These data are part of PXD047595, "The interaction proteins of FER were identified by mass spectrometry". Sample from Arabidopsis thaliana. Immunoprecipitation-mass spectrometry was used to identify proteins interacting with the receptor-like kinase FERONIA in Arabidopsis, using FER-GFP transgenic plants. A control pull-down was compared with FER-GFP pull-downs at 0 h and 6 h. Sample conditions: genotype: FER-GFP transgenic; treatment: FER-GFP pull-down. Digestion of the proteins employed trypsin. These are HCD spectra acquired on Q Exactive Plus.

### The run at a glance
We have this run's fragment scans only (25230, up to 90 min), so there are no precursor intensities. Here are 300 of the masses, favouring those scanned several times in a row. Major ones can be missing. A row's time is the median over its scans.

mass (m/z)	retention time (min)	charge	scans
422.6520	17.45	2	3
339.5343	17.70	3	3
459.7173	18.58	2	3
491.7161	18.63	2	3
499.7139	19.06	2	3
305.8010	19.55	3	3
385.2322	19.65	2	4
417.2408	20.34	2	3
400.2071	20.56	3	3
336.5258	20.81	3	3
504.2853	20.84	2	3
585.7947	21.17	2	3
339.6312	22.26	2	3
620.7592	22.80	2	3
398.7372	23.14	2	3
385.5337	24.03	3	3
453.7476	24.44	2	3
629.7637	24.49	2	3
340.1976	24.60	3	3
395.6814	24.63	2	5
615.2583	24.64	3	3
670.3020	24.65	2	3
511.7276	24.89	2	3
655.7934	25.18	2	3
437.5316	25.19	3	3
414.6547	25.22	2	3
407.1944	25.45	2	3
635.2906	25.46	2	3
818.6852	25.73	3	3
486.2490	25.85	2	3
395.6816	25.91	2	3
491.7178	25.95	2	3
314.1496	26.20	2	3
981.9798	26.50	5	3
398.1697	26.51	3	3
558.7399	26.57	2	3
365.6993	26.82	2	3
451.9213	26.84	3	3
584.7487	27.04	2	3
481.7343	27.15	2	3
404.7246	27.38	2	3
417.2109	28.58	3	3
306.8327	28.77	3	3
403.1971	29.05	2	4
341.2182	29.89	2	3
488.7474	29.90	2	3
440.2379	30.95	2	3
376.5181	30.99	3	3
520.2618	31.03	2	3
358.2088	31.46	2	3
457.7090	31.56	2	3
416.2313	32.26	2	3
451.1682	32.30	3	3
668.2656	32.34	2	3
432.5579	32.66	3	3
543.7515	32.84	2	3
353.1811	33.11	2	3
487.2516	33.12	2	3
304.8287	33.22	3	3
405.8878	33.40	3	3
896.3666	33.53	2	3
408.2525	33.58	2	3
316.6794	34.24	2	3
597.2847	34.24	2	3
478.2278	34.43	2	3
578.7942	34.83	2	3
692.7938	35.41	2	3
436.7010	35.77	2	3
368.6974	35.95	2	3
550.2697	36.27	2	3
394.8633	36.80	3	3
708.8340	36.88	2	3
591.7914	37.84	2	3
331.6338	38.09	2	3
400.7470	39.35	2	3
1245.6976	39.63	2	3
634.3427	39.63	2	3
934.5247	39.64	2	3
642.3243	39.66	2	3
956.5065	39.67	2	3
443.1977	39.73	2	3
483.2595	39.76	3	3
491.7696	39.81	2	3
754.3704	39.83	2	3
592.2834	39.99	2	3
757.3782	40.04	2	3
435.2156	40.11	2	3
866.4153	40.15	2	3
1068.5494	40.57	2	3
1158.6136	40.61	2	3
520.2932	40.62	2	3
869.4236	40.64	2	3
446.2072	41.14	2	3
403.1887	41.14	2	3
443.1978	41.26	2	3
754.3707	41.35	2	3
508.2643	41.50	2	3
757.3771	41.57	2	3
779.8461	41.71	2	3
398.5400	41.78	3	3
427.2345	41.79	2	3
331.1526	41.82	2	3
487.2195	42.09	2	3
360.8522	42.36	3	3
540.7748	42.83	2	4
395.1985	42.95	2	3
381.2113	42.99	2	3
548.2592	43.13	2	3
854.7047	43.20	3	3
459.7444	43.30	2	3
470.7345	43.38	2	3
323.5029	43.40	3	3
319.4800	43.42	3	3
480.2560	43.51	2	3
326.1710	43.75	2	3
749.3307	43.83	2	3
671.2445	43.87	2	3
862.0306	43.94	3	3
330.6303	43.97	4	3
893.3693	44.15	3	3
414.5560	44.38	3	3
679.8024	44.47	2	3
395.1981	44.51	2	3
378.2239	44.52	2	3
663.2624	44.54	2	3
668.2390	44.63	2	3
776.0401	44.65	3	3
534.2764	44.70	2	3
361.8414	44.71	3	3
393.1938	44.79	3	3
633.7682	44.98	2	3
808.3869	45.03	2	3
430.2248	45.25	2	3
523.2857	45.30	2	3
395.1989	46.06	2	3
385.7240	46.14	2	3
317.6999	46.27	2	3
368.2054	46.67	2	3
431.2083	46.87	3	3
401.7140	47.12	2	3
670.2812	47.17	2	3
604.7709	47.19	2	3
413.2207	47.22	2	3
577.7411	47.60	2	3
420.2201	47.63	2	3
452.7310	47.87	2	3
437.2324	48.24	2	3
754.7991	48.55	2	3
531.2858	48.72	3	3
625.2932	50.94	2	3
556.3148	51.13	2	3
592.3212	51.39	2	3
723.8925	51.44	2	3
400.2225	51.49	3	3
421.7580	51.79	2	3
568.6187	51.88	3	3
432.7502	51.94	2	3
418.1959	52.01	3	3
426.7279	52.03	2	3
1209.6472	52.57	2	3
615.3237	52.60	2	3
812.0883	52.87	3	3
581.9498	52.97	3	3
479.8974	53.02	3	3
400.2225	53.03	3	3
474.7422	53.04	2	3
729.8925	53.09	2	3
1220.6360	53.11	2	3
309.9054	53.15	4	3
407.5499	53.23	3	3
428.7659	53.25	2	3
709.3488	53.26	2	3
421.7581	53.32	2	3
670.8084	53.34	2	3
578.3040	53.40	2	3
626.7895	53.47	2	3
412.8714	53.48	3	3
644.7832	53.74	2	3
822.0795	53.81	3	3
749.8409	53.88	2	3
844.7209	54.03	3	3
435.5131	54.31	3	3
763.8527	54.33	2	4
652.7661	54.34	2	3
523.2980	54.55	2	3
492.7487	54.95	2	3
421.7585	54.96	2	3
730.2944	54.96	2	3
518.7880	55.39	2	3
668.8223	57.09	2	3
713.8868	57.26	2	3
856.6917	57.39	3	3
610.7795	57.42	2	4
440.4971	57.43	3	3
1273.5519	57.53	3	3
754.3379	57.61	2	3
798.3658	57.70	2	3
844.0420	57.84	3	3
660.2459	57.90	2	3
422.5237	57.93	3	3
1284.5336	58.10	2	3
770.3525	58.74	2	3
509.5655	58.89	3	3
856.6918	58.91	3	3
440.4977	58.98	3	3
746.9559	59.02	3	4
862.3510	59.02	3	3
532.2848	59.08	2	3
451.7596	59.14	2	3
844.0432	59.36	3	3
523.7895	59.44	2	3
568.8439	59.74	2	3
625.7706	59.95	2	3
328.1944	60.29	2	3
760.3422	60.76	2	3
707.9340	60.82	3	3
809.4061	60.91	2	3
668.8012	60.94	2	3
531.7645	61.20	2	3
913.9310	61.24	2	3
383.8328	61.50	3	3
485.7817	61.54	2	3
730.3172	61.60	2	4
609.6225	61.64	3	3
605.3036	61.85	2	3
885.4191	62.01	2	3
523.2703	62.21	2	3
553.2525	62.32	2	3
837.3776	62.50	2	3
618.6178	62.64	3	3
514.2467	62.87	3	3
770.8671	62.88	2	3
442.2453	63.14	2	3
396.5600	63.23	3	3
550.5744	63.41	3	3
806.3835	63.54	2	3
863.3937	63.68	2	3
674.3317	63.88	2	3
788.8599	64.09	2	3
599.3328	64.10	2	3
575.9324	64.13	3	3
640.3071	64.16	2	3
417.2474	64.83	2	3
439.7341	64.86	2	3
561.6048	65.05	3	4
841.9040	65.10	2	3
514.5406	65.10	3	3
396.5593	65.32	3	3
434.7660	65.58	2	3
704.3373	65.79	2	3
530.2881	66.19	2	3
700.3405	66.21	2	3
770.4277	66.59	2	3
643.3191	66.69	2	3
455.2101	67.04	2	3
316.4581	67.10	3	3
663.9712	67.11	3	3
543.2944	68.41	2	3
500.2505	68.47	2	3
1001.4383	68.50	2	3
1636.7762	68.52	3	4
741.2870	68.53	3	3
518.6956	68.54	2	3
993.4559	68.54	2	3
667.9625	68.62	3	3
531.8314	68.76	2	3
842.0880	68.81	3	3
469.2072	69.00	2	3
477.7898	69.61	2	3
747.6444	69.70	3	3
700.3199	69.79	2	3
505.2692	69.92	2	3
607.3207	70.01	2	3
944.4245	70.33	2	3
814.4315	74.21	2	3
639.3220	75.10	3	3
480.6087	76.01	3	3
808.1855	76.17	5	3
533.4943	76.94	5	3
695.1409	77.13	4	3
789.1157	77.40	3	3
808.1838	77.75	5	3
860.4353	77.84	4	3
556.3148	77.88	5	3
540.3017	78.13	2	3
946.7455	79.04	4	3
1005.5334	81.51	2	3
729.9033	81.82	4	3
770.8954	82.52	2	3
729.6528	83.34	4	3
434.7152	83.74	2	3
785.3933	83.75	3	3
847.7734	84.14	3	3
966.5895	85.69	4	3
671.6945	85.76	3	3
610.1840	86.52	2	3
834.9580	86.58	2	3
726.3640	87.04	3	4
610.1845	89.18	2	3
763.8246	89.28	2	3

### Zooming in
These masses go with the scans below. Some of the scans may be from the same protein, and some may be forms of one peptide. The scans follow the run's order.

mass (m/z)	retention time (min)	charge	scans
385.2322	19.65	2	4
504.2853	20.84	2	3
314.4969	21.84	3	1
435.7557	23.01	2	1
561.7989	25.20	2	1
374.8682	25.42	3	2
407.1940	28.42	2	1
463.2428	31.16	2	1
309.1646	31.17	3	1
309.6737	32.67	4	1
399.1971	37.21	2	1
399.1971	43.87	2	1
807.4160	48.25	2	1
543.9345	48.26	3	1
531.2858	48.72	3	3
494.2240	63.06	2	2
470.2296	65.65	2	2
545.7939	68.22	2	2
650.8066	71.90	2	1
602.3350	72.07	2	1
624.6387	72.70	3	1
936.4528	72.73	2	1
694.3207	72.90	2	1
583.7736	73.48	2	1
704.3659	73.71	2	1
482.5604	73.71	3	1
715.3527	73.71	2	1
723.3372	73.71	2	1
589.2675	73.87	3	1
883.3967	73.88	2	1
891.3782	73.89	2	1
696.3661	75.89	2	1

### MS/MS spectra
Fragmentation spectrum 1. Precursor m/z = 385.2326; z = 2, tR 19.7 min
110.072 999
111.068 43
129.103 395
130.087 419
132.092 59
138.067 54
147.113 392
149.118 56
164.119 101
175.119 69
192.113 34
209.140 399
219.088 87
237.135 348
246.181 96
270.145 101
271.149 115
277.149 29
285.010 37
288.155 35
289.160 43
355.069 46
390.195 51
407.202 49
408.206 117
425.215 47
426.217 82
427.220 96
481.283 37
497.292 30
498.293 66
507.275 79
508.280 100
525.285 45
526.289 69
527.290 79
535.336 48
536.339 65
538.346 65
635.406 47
Potential peptides:
1. HVSTVVK (confidence 95%)
Source protein: Receptor-like protein kinase FERONIA (FER, Q9SCZ4) (or a close relative)
What each peak is:
110.07  imm. H
129.10  y1-H2O
130.09  y1-NH3
147.11  y1
209.14  a2
237.14  b2
246.18  y2
270.15  VST-H2O internal
288.16  VST internal
407.20  b4-H2O
425.22  b4

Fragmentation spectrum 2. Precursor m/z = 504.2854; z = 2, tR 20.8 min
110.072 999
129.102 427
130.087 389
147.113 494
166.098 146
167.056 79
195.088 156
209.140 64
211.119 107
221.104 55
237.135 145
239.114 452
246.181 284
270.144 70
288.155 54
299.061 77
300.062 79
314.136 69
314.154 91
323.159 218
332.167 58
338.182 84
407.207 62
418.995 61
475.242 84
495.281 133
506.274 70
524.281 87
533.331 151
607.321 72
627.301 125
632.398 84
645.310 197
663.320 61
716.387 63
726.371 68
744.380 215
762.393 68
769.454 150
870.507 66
Against scan 1, this peptide measures about 238.11 Da heavier. Shared peaks include that scan's y1 and y2. Shifted by that mass: scan 1's b2 to 475.24 (b4 here), b4 to 663.32 (b6 here).
Potential peptides:
1. HTHVSTVVK (confidence 99%)
Source protein: Receptor-like protein kinase FERONIA (FER, Q9SCZ4)
What each peak is:
110.07  imm. H
129.10  y1-H2O
130.09  y1-NH3
147.11  y1
209.14  HV-CO internal
211.12  a2
221.10  b2-H2O
237.14  HV internal
239.11  b2
246.18  y2
270.14  VST-H2O internal
288.16  VST internal
323.16  b6-H2O++
332.17  b6++
338.18  THV internal
475.24  b4
495.28  p-H2O++
533.33  y5
632.40  y6
645.31  b6-H2O
663.32  b6
744.38  b7-H2O
762.39  b7
769.45  y7
870.51  y8

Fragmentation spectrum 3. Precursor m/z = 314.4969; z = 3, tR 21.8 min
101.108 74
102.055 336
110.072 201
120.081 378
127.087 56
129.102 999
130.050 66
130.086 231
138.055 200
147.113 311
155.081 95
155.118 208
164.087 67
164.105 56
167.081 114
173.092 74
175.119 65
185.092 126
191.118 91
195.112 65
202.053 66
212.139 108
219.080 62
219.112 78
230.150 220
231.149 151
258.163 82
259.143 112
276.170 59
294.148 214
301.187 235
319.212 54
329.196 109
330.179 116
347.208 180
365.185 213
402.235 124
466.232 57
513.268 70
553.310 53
Potential peptides:
1. KFAETAM[Oxidation]K (confidence 99%)
Source protein: Receptor-like protein kinase FERONIA (FER, Q9SCZ4)
What each peak is:
101.11  a1
102.06  imm. E
120.08  imm. F
129.10  y1-H2O
130.09  y1-NH3
147.11  y1
230.15  y2-CH4SO
258.16  b2-H2O
259.14  b2-NH3
276.17  b2
294.15  y2
301.19  y3-CH4SO
319.21  a3
329.20  b3-H2O
330.18  b3-NH3
347.21  b3
365.19  y3
402.24  y4-CH4SO
466.23  y4

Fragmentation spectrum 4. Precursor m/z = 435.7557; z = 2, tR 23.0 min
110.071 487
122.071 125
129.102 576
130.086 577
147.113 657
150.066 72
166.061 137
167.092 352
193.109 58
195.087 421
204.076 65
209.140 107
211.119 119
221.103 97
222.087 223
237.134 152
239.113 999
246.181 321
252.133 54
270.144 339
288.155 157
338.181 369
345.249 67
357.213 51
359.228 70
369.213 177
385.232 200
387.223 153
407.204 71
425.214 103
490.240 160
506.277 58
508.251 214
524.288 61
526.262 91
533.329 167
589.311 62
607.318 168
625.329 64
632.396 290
Against scan 1, the neutral mass is about 101.05 Da heavier. The peaks in common include scan 1's y1 and y2. Shifted by that mass: scan 1's b2 to 338.18 (b3 here), b4 to 526.26 (b5 here).
Potential peptides:
1. THVSTVVK (confidence 99%)
Source protein: Receptor-like protein kinase FERONIA (FER, Q9SCZ4) (or a close relative)
What each peak is:
110.07  imm. H
129.10  y1-H2O
130.09  y1-NH3
147.11  y1
209.14  HV-CO internal
211.12  a2
221.10  b2-H2O
237.13  HV internal
239.11  b2
246.18  y2
270.14  VST-H2O internal
288.16  VST internal
338.18  b3
345.25  y3
385.23  y7++
387.22  VSTV internal
407.20  b4-H2O
425.21  b4
508.25  b5-H2O
526.26  b5
533.33  y5
607.32  b6-H2O
625.33  b6
632.40  y6

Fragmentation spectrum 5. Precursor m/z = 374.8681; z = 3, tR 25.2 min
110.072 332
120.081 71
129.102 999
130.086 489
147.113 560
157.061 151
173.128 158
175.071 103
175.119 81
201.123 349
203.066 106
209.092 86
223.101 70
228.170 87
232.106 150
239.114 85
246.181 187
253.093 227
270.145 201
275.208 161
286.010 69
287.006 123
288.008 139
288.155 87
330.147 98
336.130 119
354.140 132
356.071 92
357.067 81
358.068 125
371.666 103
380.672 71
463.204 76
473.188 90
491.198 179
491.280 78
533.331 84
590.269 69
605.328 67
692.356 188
Relative to scan 2, this peptide measures about 115.03 Da heavier. Recurring here: that scan's y1, y2 and y5. Shifted by that mass: that scan's b2 to 354.14 (b3 here), b4 to 590.27 (b5 here).
Potential peptides:
1. DHTHVSTVVK (confidence 99%)
Source protein: Receptor-like protein kinase FERONIA (FER, Q9SCZ4)
What each peak is:
110.07  imm. H
129.10  y1-H2O
130.09  y1-NH3
147.11  y1
173.13  y3++
201.12  TV internal
228.17  y2-H2O
239.11  HT internal
246.18  y2
253.09  b2
270.15  VST-H2O internal
288.16  VST internal
330.15  b6-H2O++
336.13  b3-H2O
354.14  b3
380.67  b7-H2O++
463.20  a4
473.19  b4-H2O
491.20  b4
533.33  y5
590.27  b5

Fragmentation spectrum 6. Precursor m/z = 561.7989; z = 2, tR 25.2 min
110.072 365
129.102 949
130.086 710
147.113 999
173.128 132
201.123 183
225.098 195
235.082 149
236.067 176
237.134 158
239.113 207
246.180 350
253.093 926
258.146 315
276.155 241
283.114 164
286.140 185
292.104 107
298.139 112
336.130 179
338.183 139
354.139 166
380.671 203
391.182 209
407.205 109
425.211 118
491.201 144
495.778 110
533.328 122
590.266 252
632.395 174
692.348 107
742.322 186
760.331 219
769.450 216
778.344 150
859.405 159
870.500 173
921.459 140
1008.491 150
The same neutral mass as scan 5, in a different charge state and at about the same time. Shared peaks include that scan's b2, b3, b4, b5, y1, y2 and y5.
Potential peptides:
1. DHTHVSTVVK (confidence 99%)
Source protein: Receptor-like protein kinase FERONIA (FER, Q9SCZ4)
What each peak is:
110.07  imm. H
129.10  y1-H2O
130.09  y1-NH3
147.11  y1
173.13  TV-CO internal
201.12  TV internal
225.10  a2
235.08  b2-H2O
237.13  HV internal
239.11  HT internal
246.18  y2
253.09  b2
336.13  b3-H2O
338.18  THV internal
354.14  b3
380.67  b7-H2O++
425.21  THVS internal
491.20  b4
533.33  y5
590.27  b5
632.40  y6
760.33  b7-H2O
769.45  y7
778.34  b7
859.41  b8-H2O
870.50  y8

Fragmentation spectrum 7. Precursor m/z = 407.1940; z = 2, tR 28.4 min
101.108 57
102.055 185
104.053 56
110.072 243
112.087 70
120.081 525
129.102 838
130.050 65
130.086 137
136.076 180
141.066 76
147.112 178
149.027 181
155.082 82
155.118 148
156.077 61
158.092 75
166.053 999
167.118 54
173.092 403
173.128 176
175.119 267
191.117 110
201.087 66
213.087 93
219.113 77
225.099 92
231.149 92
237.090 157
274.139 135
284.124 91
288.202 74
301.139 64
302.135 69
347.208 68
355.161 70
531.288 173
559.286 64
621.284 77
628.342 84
Against scan 3, the neutral mass is about 128.10 Da lighter. Recurring here: scan 3's b3. Shifted by that mass: that scan's y2 to 166.05 (y1 here), y3 to 237.09 (y2 here).
Potential peptides:
1. KFAETAM[Oxidation] (confidence 95%)
Source protein: Receptor-like protein kinase FERONIA (FER, Q9SCZ4)
What each peak is:
101.11  a1
102.06  imm. E
104.05  imm. M
120.08  imm. F
166.05  y1
173.09  y2-CH4SO
237.09  y2
274.14  y3-CH4SO
284.12  AET-H2O internal
302.14  AET internal
347.21  b3
559.29  b5-H2O
621.28  y6-CH4SO

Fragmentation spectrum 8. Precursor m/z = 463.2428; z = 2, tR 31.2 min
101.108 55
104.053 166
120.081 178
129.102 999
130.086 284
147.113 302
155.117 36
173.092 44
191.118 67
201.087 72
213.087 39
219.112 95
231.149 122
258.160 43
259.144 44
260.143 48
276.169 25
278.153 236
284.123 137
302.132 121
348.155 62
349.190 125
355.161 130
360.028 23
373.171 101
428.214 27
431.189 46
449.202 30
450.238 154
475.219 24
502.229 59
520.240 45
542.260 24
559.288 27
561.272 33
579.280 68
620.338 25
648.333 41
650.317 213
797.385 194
Against scan 3, this peptide measures about 16.00 Da lighter. The peaks in common include that scan's b2 and y1. Shifted by that mass: scan 3's y2 to 278.15, y3 to 349.19, y4 to 450.24.
Potential peptides:
1. KFAETAMK (confidence 99%)
Source protein: Receptor-like protein kinase FERONIA (FER, Q9SCZ4)
What each peak is:
101.11  a1
104.05  imm. M
120.08  imm. F
129.10  y1-H2O
130.09  y1-NH3
147.11  y1
173.09  TA internal
191.12  FA-CO internal
201.09  AE internal
219.11  FA internal
258.16  b2-H2O
259.14  b2-NH3
260.14  y2-H2O
276.17  b2
278.15  y2
284.12  AET-H2O internal
302.13  AET internal
348.16  FAE internal
349.19  y3
373.17  AETA internal
449.20  FAET internal
450.24  y4
559.29  b5-H2O
561.27  y5-H2O
579.28  y5
620.34  a6
648.33  b6
650.32  y6
797.39  y7

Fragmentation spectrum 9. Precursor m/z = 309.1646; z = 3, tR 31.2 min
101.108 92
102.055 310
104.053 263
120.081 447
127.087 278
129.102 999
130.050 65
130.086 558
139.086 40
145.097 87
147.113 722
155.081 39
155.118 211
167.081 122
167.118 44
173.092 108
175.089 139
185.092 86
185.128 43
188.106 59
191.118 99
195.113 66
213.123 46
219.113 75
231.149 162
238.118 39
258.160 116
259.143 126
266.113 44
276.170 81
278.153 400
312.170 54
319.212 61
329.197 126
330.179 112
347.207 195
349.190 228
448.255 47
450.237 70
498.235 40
Same neutral mass as scan 8, in a different charge state and at about the same time. Recurring here: that scan's b2, y1, y2, y3 and y4.
Potential peptides:
1. KFAETAMK (confidence 99%)
Source protein: Receptor-like protein kinase FERONIA (FER, Q9SCZ4)
What each peak is:
101.11  a1
102.06  imm. E
104.05  imm. M
120.08  imm. F
129.10  y1-H2O
130.09  y1-NH3
145.10  TA-CO internal
147.11  y1
155.08  TA-H2O internal
173.09  TA internal
191.12  FA-CO internal
219.11  FA internal
258.16  b2-H2O
259.14  b2-NH3
276.17  b2
278.15  y2
319.21  a3
329.20  b3-H2O
330.18  b3-NH3
347.21  b3
349.19  y3
450.24  y4

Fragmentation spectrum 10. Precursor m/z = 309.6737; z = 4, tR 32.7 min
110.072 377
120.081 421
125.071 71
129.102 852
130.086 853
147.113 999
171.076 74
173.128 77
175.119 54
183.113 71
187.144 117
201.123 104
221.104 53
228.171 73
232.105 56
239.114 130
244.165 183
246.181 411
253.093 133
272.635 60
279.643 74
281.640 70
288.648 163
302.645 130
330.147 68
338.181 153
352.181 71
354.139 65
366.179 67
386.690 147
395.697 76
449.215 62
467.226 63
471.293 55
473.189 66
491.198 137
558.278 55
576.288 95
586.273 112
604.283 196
Relative to scan 6, the neutral mass is about 113.08 Da heavier. Recurring here: scan 6's y1 and y2. Moved by the same mass: that scan's b2 to 366.18 (b3 here), b3 to 467.23 (b4 here), b4 to 604.28 (b5 here).
Potential peptides:
1. LDHTHVSTVVK (confidence 99%)
Source protein: Receptor-like protein kinase FERONIA (FER, Q9SCZ4)
What each peak is:
110.07  imm. H
129.10  y1-H2O
130.09  y1-NH3
147.11  y1
173.13  y3++
201.12  a2
221.10  HT-H2O internal
228.17  y2-H2O
239.11  HT internal
246.18  y2
253.09  DH internal
302.65  b5++
338.18  a3
352.18  b6++
354.14  DHT internal
366.18  b3
386.69  b7-H2O++
395.70  b7++
449.22  b4-H2O
467.23  b4
491.20  DHTH internal
576.29  a5
586.27  b5-H2O
604.28  b5

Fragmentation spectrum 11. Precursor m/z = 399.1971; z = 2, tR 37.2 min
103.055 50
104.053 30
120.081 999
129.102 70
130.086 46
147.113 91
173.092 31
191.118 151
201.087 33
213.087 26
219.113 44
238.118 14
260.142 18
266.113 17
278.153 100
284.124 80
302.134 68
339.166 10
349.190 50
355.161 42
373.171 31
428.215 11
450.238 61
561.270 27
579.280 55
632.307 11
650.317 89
Against scan 8, the neutral mass is about 128.09 Da lighter. Recurring here: scan 8's y1, y2, y3, y4, y5 and y6.
Potential peptides:
1. FAETAMK (confidence 99%)
Source protein: Receptor-like protein kinase FERONIA (FER, Q9SCZ4)
What each peak is:
104.05  imm. M
120.08  imm. F
129.10  y1-H2O
130.09  y1-NH3
147.11  y1
173.09  TA internal
191.12  a2
201.09  AE internal
219.11  b2
260.14  y2-H2O
278.15  y2
284.12  AET-H2O internal
302.13  AET internal
349.19  y3
373.17  AETA internal
450.24  y4
561.27  y5-H2O
579.28  y5
632.31  y6-H2O
650.32  y6

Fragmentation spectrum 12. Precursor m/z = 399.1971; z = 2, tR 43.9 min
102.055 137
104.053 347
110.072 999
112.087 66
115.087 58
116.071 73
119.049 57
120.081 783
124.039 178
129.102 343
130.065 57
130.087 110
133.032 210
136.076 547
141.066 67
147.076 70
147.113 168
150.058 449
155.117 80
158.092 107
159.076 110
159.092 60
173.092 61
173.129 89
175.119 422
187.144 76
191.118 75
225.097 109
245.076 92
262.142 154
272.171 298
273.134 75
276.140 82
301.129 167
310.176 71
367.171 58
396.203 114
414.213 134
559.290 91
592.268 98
Potential peptides:
1. KFAETAM (confidence 35%)
2. another sequence or form (confidence 65%)
Source protein: Receptor-like protein kinase FERONIA (FER, Q9SCZ4), if the peptide is right
What each peak is:
102.06  imm. E
104.05  imm. M
120.08  imm. F
150.06  y1
559.29  b5-H2O

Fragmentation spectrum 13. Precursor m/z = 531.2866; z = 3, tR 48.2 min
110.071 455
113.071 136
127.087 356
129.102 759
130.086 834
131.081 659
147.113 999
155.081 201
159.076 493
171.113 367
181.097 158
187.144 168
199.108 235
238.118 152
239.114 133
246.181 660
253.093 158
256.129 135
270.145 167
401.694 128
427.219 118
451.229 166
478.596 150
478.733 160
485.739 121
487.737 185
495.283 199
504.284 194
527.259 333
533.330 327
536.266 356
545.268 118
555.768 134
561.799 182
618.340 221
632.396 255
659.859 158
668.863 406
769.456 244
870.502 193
Against scan 6, the neutral mass is about 469.25 Da heavier. Shared peaks include scan 6's y1, y2, y5, y6, y7 and y8.
Potential peptides:
1. TGPTLDHTHVSTVVK (confidence 99%)
Source protein: Receptor-like protein kinase FERONIA (FER, Q9SCZ4)
What each peak is:
110.07  imm. H
127.09  GP-CO internal
129.10  y1-H2O
130.09  y1-NH3
131.08  a2
147.11  y1
155.08  GP internal
159.08  b2
171.11  PT-CO internal
181.10  PT-H2O internal
199.11  PT internal
238.12  b3-H2O
239.11  HT internal
246.18  y2
253.09  DH internal
256.13  b3
427.22  PTLD internal
478.60  y13+++
495.28  y9-H2O++
504.28  y9++
533.33  y5
561.80  y10++
618.34  y11++
632.40  y6
659.86  y12-H2O++
668.86  y12++
769.46  y7
870.50  y8

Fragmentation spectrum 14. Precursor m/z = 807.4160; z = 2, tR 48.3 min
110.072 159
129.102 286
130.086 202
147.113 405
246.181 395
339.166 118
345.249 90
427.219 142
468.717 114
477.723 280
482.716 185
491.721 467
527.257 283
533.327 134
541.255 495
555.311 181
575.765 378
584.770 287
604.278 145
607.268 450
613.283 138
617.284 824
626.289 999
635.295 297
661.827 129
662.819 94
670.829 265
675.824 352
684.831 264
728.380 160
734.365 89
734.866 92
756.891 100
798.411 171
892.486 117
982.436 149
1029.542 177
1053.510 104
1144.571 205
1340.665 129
Against scan 13, the neutral mass is about 21.98 Da heavier. Recurring here: scan 13's y1, y2 and y5.
Potential peptides:
1. TGPTLDHTHVSTVVK and a sodium ion in place of a proton (+21.982 Da), position not fixed by the fragments (confidence 90%)
Source protein: Receptor-like protein kinase FERONIA (FER, Q9SCZ4)
What each peak is:
110.07  imm. H
129.10  y1-H2O
130.09  y1-NH3
147.11  y1
246.18  y2
339.17  b4-H2O
345.25  y3
482.72  b9-H2O++
491.72  b9++
533.33  y5
541.26  b10++
575.77  b11-H2O++
584.77  b11++
607.27  b6
626.29  b12-H2O++
635.30  b12++
675.82  b13-H2O++
684.83  b13++
728.38  y13++
734.37  b14++
734.87  b14++ iso1
756.89  y14++
798.41  p-H2O++
982.44  b9
1144.57  y10

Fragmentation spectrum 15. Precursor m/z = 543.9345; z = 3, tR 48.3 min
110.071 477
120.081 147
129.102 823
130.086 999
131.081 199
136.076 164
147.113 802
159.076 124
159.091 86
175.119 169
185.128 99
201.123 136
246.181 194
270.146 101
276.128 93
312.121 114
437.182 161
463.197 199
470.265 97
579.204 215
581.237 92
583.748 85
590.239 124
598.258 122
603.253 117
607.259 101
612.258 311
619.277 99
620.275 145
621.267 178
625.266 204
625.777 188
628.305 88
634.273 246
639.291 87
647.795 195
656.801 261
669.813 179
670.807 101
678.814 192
Potential peptides:
1. TGPTLDHTHVSTVVK plus a calcium ion in place of two protons (+37.947 Da), site not determined (confidence 40%)
2. another sequence or form (confidence 60%)
Source protein: Receptor-like protein kinase FERONIA (FER, Q9SCZ4), if the peptide is right
What each peak is:
110.07  imm. H
129.10  y1-H2O
130.09  y1-NH3
131.08  a2
147.11  y1
159.08  b2
246.18  y2
470.27  b5
583.75  b11-H2O++
628.31  y11-H2O++
634.27  b12-H2O++

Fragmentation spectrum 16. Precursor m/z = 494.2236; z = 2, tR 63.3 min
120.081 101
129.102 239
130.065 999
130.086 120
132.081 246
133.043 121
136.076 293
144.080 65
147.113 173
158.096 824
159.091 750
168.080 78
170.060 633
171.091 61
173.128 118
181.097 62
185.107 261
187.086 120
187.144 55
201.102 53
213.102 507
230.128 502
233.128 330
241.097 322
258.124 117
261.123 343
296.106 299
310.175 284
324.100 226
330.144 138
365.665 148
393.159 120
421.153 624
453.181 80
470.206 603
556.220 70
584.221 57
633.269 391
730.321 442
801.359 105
Potential peptides:
1. WAPYC[Carbamidomethyl]YK (confidence 99%)
Source protein: Receptor-like protein kinase FERONIA (FER, Q9SCZ4)
What each peak is:
129.10  y1-H2O
130.09  y1-NH3
133.04  imm. C(cam)
136.08  imm. Y
147.11  y1
159.09  imm. W
230.13  a2
258.12  b2
310.18  y2
365.67  y5++
421.15  PYC[Carbamidomethyl] internal
453.18  y3-NH3
470.21  y3
584.22  PYC[Carbamidomethyl]Y internal
633.27  y4
730.32  y5
801.36  y6

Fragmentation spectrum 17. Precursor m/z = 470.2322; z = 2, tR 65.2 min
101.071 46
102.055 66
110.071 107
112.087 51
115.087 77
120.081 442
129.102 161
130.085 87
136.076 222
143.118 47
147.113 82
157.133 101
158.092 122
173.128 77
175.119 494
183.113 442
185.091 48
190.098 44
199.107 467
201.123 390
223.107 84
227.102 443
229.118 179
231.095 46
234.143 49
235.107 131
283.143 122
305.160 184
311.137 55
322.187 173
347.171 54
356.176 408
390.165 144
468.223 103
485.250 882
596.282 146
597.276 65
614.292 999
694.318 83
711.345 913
Potential peptides:
1. LDPEYFR (confidence 99%)
Source protein: Receptor-like protein kinase FERONIA (FER, Q9SCZ4) (or a close relative)
What each peak is:
102.06  imm. E
112.09  imm. R-NH3
120.08  imm. F
136.08  imm. Y
158.09  y1-NH3
175.12  y1
199.11  PE-CO internal
201.12  a2
227.10  PE internal
229.12  b2
283.14  YF-CO internal
305.16  y2-NH3
311.14  YF internal
322.19  y2
347.17  y5-H2O++
356.18  y5++
390.17  PEY internal
468.22  y3-NH3
485.25  y3
596.28  y4-H2O
614.29  y4
694.32  y5-NH3
711.35  y5

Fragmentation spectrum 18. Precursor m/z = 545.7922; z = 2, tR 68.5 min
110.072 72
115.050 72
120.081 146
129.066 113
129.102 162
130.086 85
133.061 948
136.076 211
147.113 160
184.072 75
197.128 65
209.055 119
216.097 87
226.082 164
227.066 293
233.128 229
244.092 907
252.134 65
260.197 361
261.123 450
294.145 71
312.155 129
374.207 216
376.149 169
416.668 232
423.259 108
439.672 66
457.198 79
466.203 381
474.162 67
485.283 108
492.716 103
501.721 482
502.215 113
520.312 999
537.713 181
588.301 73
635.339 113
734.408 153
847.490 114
Potential peptides:
1. DQIVDPYLK (confidence 99%)
Source protein: Receptor-like protein kinase FERONIA (FER, Q9SCZ4)
What each peak is:
129.10  y1-H2O
130.09  y1-NH3
136.08  imm. Y
147.11  y1
216.10  a2
226.08  b2-H2O
227.07  b2-NH3
233.13  PY-CO internal
244.09  b2
260.20  y2
261.12  PY internal
312.16  VDP internal
374.21  PYL internal
376.15  DPY internal
423.26  y3
520.31  y4
635.34  y5
734.41  y6
847.49  y7

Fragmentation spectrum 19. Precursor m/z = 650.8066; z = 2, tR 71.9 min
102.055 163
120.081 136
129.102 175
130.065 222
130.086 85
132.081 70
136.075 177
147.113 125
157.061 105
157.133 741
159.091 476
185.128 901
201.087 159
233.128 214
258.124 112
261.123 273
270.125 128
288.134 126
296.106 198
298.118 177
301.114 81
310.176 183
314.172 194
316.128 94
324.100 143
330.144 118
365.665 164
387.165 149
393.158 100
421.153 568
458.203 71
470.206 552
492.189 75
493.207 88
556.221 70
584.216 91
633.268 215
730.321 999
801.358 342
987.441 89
Against scan 16, the neutral mass is about 313.17 Da heavier. The peaks in common include scan 16's y1, y2, y3, y4, y5, y5++ and y6.
Potential peptides:
1. LAEWAPYC[Carbamidomethyl]YK (confidence 99%)
Source protein: Receptor-like protein kinase FERONIA (FER, Q9SCZ4)
What each peak is:
102.06  imm. E
129.10  y1-H2O
130.09  y1-NH3
136.08  imm. Y
147.11  y1
157.13  a2
159.09  imm. W
185.13  b2
201.09  AE internal
233.13  PY-CO internal
258.12  WA internal
261.12  PY internal
288.13  EW-CO internal
296.11  YC[Carbamidomethyl]-CO internal
298.12  EW-H2O internal
310.18  y2
314.17  b3
316.13  EW internal
324.10  YC[Carbamidomethyl] internal
365.67  y5++
387.17  AEW internal
421.15  PYC[Carbamidomethyl] internal
458.20  AEWA internal
470.21  y3
492.19  APYC[Carbamidomethyl] internal
584.22  PYC[Carbamidomethyl]Y internal
633.27  y4
730.32  y5
801.36  y6
987.44  y7

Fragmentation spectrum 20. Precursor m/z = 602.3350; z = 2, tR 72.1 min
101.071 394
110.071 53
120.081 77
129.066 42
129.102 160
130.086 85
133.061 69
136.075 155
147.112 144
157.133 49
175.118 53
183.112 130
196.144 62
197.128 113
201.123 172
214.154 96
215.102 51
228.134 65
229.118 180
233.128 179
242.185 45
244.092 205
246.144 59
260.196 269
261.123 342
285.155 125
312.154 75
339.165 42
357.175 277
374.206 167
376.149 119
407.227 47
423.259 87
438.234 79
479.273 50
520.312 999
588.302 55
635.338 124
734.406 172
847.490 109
Compared with scan 18, the neutral mass is about 113.09 Da heavier. Recurring here: scan 18's y1, y2, y3, y4, y5, y6 and y7. Shifted by that mass: that scan's b2 to 357.18 (b3 here).
Potential peptides:
1. LDQIVDPYLK (confidence 99%)
Source protein: Receptor-like protein kinase FERONIA (FER, Q9SCZ4)
What each peak is:
101.07  imm. Q
129.10  y1-H2O
130.09  y1-NH3
136.08  imm. Y
147.11  y1
201.12  a2
215.10  VD internal
229.12  b2
233.13  PY-CO internal
242.19  y2-H2O
244.09  DQ internal
260.20  y2
261.12  PY internal
312.15  VDP internal
339.17  b3-H2O
357.18  b3
374.21  PYL internal
376.15  DPY internal
423.26  y3
479.27  y8-H2O++
520.31  y4
635.34  y5
734.41  y6
847.49  y7

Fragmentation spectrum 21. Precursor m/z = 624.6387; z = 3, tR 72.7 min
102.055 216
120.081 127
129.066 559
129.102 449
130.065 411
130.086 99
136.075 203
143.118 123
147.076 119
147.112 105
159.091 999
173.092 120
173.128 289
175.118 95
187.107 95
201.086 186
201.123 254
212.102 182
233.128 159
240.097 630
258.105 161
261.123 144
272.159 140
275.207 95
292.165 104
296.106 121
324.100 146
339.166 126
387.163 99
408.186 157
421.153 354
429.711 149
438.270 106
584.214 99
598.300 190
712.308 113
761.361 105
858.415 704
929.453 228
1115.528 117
Potential peptides:
1. EQVSLAEWAPYC[Carbamidomethyl]YKK (confidence 99%)
Source protein: Receptor-like protein kinase FERONIA (FER, Q9SCZ4)
What each peak is:
102.06  a1
129.10  y1-H2O
130.09  y1-NH3
136.08  imm. Y
147.11  y1
159.09  imm. W
173.09  AE-CO internal
173.13  SL-CO internal
187.11  VS internal
201.09  AE internal
201.12  SL internal
233.13  PY-CO internal
240.10  b2-H2O
258.11  b2
261.12  PY internal
272.16  SLA internal
275.21  y2
292.17  YK internal
296.11  YC[Carbamidomethyl]-CO internal
324.10  YC[Carbamidomethyl] internal
339.17  b3-H2O
387.16  AEW internal
421.15  PYC[Carbamidomethyl] internal
429.71  y6++
438.27  y3
584.21  PYC[Carbamidomethyl]Y internal
598.30  y4
712.31  PYC[Carbamidomethyl]YK internal
761.36  y5
858.42  y6
929.45  y7
1115.53  y8

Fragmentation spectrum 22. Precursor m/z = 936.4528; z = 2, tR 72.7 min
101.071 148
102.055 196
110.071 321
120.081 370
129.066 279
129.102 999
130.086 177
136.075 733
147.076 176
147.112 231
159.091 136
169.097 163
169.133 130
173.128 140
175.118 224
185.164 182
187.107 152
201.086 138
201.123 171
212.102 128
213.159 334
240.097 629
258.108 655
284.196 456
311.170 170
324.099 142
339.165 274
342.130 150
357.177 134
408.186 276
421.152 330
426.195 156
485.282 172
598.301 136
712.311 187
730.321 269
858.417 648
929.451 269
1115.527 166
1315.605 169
The same neutral mass as scan 21, at another charge and at about the same time. Recurring here: scan 21's b2, y1, y4, y6, y7 and y8.
Potential peptides:
1. EQVSLAEWAPYC[Carbamidomethyl]YKK (confidence 99%)
Source protein: Receptor-like protein kinase FERONIA (FER, Q9SCZ4)
What each peak is:
101.07  imm. Q
102.06  a1
129.10  y1-H2O
130.09  y1-NH3
136.08  imm. Y
147.11  y1
159.09  imm. W
169.10  AP internal
173.13  SL-CO internal
187.11  VS internal
201.09  AE internal
201.12  SL internal
240.10  b2-H2O
258.11  b2
324.10  YC[Carbamidomethyl] internal
339.17  b3-H2O
357.18  b3
421.15  PYC[Carbamidomethyl] internal
426.20  b4-H2O
598.30  y4
712.31  PYC[Carbamidomethyl]YK internal
858.42  y6
929.45  y7
1115.53  y8
1315.61  y10

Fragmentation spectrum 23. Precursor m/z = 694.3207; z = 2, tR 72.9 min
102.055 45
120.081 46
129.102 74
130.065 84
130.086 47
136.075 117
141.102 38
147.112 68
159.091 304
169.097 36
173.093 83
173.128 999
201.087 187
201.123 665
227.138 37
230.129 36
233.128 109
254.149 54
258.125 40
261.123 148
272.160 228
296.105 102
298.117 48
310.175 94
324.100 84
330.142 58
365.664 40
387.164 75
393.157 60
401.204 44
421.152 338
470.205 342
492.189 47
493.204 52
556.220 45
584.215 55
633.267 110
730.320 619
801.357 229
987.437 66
Relative to scan 19, this peptide measures about 87.03 Da heavier. The peaks in common include scan 19's y1, y2, y3, y4, y5, y5++, y6 and y7. Moved by the same mass: that scan's b2 to 272.16 (b3 here), b3 to 401.20 (b4 here).
Potential peptides:
1. SLAEWAPYC[Carbamidomethyl]YK (confidence 99%)
Source protein: Receptor-like protein kinase FERONIA (FER, Q9SCZ4)
What each peak is:
102.06  imm. E
129.10  y1-H2O
130.09  y1-NH3
136.08  imm. Y
141.10  AP-CO internal
147.11  y1
159.09  imm. W
169.10  AP internal
173.09  AE-CO internal
173.13  a2
201.09  AE internal
201.12  b2
230.13  WA-CO internal
233.13  PY-CO internal
254.15  b3-H2O
258.13  WA internal
261.12  PY internal
272.16  b3
296.11  YC[Carbamidomethyl]-CO internal
310.18  y2
324.10  YC[Carbamidomethyl] internal
365.66  y5++
387.16  AEW internal
401.20  b4
421.15  PYC[Carbamidomethyl] internal
470.21  y3
492.19  APYC[Carbamidomethyl] internal
584.22  PYC[Carbamidomethyl]Y internal
633.27  y4
730.32  y5
801.36  y6
987.44  y7

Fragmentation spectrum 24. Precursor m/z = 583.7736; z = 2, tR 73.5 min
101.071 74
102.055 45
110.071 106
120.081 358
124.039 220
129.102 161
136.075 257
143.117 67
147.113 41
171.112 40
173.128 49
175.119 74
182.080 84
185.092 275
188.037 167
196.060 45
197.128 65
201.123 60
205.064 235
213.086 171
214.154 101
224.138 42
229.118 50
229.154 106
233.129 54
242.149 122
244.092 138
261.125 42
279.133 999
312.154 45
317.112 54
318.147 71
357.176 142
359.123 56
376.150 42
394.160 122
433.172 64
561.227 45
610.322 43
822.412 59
Potential peptides:
1. GM[Oxidation]LDQIVDPY (confidence 99%)
Source protein: Receptor-like protein kinase FERONIA (FER, Q9SCZ4)
What each peak is:
101.07  imm. Q
136.08  imm. Y
182.08  y1
205.06  b2
261.13  y2-H2O
279.13  y2
312.15  VDP internal
318.15  b3
357.18  LDQ internal
376.15  y3-H2O
394.16  y3
433.17  b4
561.23  b5

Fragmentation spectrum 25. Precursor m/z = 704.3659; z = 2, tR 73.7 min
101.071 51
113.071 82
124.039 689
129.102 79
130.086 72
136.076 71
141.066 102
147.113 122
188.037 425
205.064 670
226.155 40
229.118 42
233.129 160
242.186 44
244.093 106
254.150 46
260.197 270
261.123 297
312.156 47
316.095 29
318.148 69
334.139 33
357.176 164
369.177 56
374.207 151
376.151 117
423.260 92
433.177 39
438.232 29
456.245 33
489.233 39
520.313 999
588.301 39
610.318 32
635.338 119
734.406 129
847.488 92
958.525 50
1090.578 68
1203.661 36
Relative to scan 24, this peptide measures about 241.18 Da heavier. Recurring here: that scan's b2, b3 and b4. Shifted by that mass: scan 24's y1 to 423.26 (y3 here), y2 to 520.31 (y4 here), y3 to 635.34 (y5 here).
Potential peptides:
1. GM[Oxidation]LDQIVDPYLK (confidence 99%)
Source protein: Receptor-like protein kinase FERONIA (FER, Q9SCZ4)
What each peak is:
101.07  imm. Q
129.10  y1-H2O
130.09  y1-NH3
136.08  imm. Y
141.07  b2-CH4SO
147.11  y1
205.06  b2
229.12  LD internal
233.13  PY-CO internal
242.19  y2-H2O
244.09  DQ internal
254.15  b3-CH4SO
260.20  y2
261.12  PY internal
312.16  VDP internal
318.15  b3
357.18  LDQ internal
369.18  b4-CH4SO
374.21  PYL internal
376.15  M[Oxidation]LD internal
423.26  y3
433.18  b4
456.25  DQIV internal
489.23  DPYL internal
520.31  y4
610.32  b6-CH4SO
635.34  y5
734.41  y6
847.49  y7
958.53  y8-NH3
1090.58  y9
1203.66  y10

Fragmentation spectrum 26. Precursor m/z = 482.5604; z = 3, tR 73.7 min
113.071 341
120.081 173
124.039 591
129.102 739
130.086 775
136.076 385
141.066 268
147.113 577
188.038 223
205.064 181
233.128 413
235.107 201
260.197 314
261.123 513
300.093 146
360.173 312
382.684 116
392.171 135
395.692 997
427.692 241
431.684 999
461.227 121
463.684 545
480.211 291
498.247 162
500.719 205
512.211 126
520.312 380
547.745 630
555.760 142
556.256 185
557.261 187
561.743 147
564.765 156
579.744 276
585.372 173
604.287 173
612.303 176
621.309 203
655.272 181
Potential peptides:
1. GM[Oxidation]LDQIVDPYLK + a calcium ion in place of two protons (+37.947 Da) (site open) (confidence 40%)
2. another sequence or form (confidence 60%)
Source protein: Receptor-like protein kinase FERONIA (FER, Q9SCZ4), if the peptide is right
What each peak is:
129.10  y1-H2O
130.09  y1-NH3
136.08  imm. Y
141.07  b2-CH4SO
147.11  y1
205.06  b2
260.20  y2
461.23  p-CH4SO+++
498.25  y8-H2O++
520.31  y4
555.76  y9-H2O++
556.26  y9-NH3++
564.77  y9++
612.30  y10-H2O++
621.31  y10++
655.27  y5-H2O

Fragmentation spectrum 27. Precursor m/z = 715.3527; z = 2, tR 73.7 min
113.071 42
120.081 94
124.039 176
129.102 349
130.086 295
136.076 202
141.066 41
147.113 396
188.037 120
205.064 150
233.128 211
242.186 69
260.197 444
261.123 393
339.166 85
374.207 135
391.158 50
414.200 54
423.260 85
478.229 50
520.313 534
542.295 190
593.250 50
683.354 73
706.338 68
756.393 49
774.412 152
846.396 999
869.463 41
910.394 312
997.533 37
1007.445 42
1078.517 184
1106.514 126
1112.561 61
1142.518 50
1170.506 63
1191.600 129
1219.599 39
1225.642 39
Against scan 25, the neutral mass is about 21.97 Da heavier. The peaks in common include that scan's b2, y1, y2, y3 and y4. Moved by the same mass: scan 25's y6 to 756.39, y9 to 1112.56, y10 to 1225.64.
Potential peptides:
1. GM[Oxidation]LDQIVDPYLK, carrying a sodium ion in place of a proton (+21.982 Da) at an undetermined site (confidence 90%)
Source protein: Receptor-like protein kinase FERONIA (FER, Q9SCZ4)
What each peak is:
129.10  y1-H2O
130.09  y1-NH3
136.08  imm. Y
141.07  b2-CH4SO
147.11  y1
205.06  b2
233.13  PY-CO internal
242.19  y2-H2O
260.20  y2
261.12  PY internal
374.21  PYL internal
423.26  y3
478.23  QIVD[Cation:Na] internal
520.31  y4
683.35  p-CH4SO++
756.39  y6
846.40  b8-CH4SO
910.39  b8
997.53  y8
1007.45  b9
1106.51  b10-CH4SO
1112.56  y9
1142.52  a10
1170.51  b10
1219.60  b11-CH4SO
1225.64  y10

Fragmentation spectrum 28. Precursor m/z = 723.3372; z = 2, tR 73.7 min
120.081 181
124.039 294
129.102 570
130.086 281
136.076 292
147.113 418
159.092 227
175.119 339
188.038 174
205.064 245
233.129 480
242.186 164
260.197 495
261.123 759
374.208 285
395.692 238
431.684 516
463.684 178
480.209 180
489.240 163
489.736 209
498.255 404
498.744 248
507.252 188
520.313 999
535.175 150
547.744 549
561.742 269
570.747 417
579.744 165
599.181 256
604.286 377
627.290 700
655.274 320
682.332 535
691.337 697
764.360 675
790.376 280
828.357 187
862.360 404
Potential peptides:
1. GM[Oxidation]LDQIVDPYLK with a calcium ion in place of two protons (+37.947 Da) (unlocalised) (confidence 40%)
2. another sequence or form (confidence 60%)
Source protein: Receptor-like protein kinase FERONIA (FER, Q9SCZ4), if the peptide is right
What each peak is:
129.10  y1-H2O
130.09  y1-NH3
136.08  imm. Y
147.11  y1
205.06  b2
242.19  y2-H2O
260.20  y2
374.21  PYL internal
498.74  y8-NH3++
507.25  y8++
520.31  y4
655.27  y5-H2O
691.34  p-CH4SO++
862.36  b8-CH4SO

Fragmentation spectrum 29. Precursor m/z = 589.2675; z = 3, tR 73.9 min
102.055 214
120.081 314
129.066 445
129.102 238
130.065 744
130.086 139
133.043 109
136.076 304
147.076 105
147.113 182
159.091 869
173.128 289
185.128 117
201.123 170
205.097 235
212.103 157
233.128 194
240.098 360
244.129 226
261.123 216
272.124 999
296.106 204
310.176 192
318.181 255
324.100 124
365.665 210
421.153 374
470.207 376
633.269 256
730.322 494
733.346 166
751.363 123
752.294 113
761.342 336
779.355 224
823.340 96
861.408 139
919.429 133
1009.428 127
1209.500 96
Relative to scan 23, this peptide measures about 378.15 Da heavier. Recurring here: scan 23's y1, y2, y3, y4, y5 and y5++. Shifted by that mass: that scan's b4 to 779.36 (b7 here).
Potential peptides:
1. EQVSLAEWAPYC[Carbamidomethyl]YK with a sodium ion in place of a proton (+21.982 Da) (unlocalised) (confidence 90%)
Source protein: Receptor-like protein kinase FERONIA (FER, Q9SCZ4)
What each peak is:
102.06  a1
129.10  y1-H2O
130.09  y1-NH3
133.04  imm. C(cam)
136.08  imm. Y
147.08  y2-NH3++
147.11  y1
159.09  imm. W
173.13  SL-CO internal
185.13  LA internal
201.12  SL internal
233.13  PY-CO internal
240.10  b2-H2O
261.12  PY internal
296.11  YC[Carbamidomethyl]-CO internal
310.18  y2
324.10  YC[Carbamidomethyl] internal
365.67  y5++
421.15  PYC[Carbamidomethyl] internal
470.21  y3
633.27  y4
730.32  y5
751.36  a7
761.34  b7-H2O
779.36  b7
1209.50  y9

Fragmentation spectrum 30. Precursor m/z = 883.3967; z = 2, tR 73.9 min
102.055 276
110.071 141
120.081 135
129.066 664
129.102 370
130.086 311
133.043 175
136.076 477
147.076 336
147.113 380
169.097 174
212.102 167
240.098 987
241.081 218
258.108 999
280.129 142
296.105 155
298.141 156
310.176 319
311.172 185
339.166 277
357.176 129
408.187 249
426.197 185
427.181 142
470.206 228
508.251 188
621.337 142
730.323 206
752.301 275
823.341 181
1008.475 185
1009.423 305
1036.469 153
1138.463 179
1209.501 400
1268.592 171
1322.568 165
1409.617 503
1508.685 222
The same neutral mass and time as scan 29, whose y2, y3, y5 and y9 are here too. So this is probably the same peptide, although on its own this scan gives no match.
Potential peptides: unknown

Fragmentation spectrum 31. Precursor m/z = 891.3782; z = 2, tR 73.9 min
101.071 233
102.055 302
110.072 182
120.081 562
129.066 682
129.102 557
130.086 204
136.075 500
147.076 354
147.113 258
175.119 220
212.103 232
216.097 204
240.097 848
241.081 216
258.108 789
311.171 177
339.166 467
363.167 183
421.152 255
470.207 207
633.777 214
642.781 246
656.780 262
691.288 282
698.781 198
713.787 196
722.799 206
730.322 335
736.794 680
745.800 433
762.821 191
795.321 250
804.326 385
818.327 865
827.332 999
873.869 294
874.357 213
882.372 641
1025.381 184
Potential peptides:
1. EQVSLAEWAPYC[Carbamidomethyl]YK with a calcium ion in place of two protons (+37.947 Da) (unlocalised) (confidence 40%)
2. another sequence or form (confidence 60%)
Source protein: Receptor-like protein kinase FERONIA (FER, Q9SCZ4), if the peptide is right
What each peak is:
101.07  imm. Q
102.06  a1
129.10  y1-H2O
130.09  y1-NH3
136.08  imm. Y
147.11  y1
240.10  b2-H2O
241.08  b2-NH3
258.11  b2
339.17  b3-H2O
421.15  PYC[Carbamidomethyl] internal
470.21  y3
730.32  y5
762.82  y12++
795.32  b7
882.37  p-H2O++

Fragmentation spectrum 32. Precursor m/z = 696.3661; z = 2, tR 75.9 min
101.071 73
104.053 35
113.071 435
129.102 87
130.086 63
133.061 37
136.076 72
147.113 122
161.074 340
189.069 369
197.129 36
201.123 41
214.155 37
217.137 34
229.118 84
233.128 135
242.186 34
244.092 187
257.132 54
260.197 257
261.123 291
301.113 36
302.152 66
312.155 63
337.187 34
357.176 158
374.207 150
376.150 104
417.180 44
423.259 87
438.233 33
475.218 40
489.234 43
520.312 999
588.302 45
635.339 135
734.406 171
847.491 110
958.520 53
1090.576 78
Against scan 25, this peptide measures about 16.00 Da lighter. Recurring here: scan 25's y1, y2, y3, y4, y5, y6, y7 and y9. Shifted by that mass: that scan's b2 to 189.07, b3 to 302.15, b4 to 417.18.
Potential peptides:
1. GMLDQIVDPYLK (confidence 99%)
Source protein: Receptor-like protein kinase FERONIA (FER, Q9SCZ4)
What each peak is:
101.07  imm. Q
104.05  imm. M
129.10  y1-H2O
130.09  y1-NH3
136.08  imm. Y
147.11  y1
161.07  a2
189.07  b2
201.12  LD-CO internal
229.12  LD internal
233.13  PY-CO internal
242.19  y2-H2O
244.09  DQ internal
260.20  y2
261.12  PY internal
302.15  b3
312.16  VDP internal
357.18  LDQ internal
374.21  PYL internal
376.15  DPY internal
417.18  b4
423.26  y3
475.22  VDPY internal
489.23  DPYL internal
520.31  y4
635.34  y5
734.41  y6
847.49  y7
958.52  y8-NH3
1090.58  y9

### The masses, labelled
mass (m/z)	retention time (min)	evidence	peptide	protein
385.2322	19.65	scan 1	HVSTVVK	FER (or a close relative)
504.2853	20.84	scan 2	HTHVSTVVK	FER
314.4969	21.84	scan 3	KFAETAM[Oxidation]K	FER
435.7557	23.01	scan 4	THVSTVVK	FER (or a close relative)
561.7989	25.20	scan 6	DHTHVSTVVK	FER
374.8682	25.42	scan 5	DHTHVSTVVK	FER
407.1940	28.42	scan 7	KFAETAM[Oxidation]	FER
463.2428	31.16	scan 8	KFAETAMK	FER
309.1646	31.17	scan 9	KFAETAMK	FER
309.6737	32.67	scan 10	LDHTHVSTVVK	FER
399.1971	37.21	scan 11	FAETAMK	FER
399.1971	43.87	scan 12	KFAETAM (only a guess)	FER, if the peptide is right
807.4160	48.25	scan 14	TGPTLDHTHVSTVVK with a sodium ion in place of a proton (+21.982 Da) (unlocalised)	FER
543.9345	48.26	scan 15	TGPTLDHTHVSTVVK with a calcium ion in place of two protons (+37.947 Da) (unlocalised) (only a guess)	FER, if the peptide is right
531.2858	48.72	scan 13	TGPTLDHTHVSTVVK	FER
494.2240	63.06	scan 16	WAPYC[Carbamidomethyl]YK	FER
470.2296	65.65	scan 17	LDPEYFR	FER (or a close relative)
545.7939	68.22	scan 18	DQIVDPYLK	FER
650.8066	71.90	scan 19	LAEWAPYC[Carbamidomethyl]YK	FER
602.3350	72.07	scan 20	LDQIVDPYLK	FER
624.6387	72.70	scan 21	EQVSLAEWAPYC[Carbamidomethyl]YKK	FER
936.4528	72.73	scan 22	EQVSLAEWAPYC[Carbamidomethyl]YKK	FER
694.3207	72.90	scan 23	SLAEWAPYC[Carbamidomethyl]YK	FER
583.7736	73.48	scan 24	GM[Oxidation]LDQIVDPY	FER
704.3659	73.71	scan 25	GM[Oxidation]LDQIVDPYLK	FER
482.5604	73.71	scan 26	GM[Oxidation]LDQIVDPYLK with a calcium ion in place of two protons (+37.947 Da) (unlocalised) (only a guess)	FER, if the peptide is right
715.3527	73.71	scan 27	GM[Oxidation]LDQIVDPYLK plus a sodium ion in place of a proton (+21.982 Da), site not determined	FER
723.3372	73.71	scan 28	GM[Oxidation]LDQIVDPYLK with a calcium ion in place of two protons (+37.947 Da); the site is not settled (only a guess)	FER, if the peptide is right
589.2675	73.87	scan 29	EQVSLAEWAPYC[Carbamidomethyl]YK and a sodium ion in place of a proton (+21.982 Da), position not fixed by the fragments	FER
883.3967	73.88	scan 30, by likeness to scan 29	EQVSLAEWAPYC[Carbamidomethyl]YK plus a sodium ion in place of a proton (+21.982 Da), site not determined	FER
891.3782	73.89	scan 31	EQVSLAEWAPYC[Carbamidomethyl]YK with a calcium ion in place of two protons (+37.947 Da); the site is not settled (only a guess)	FER, if the peptide is right
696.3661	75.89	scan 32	GMLDQIVDPYLK	FER

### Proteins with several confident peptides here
- Scans 1, 2, 3, 4, 5, 6, 7, 8, 9, 10, 11, 13, 14, 16, 17, 18, 19, 20, 21, 22, 23, 24, 25, 27, 29 and 32: 19 peptides of Receptor-like protein kinase FERONIA (FER, Q9SCZ4). These scans cover residues 685-699, 705-711, 745-771 and 781-788 of its 895 residues. 3 of the peptides could also come from a close relative. Scans 12, 15, 26, 28 and 31 may belong here too.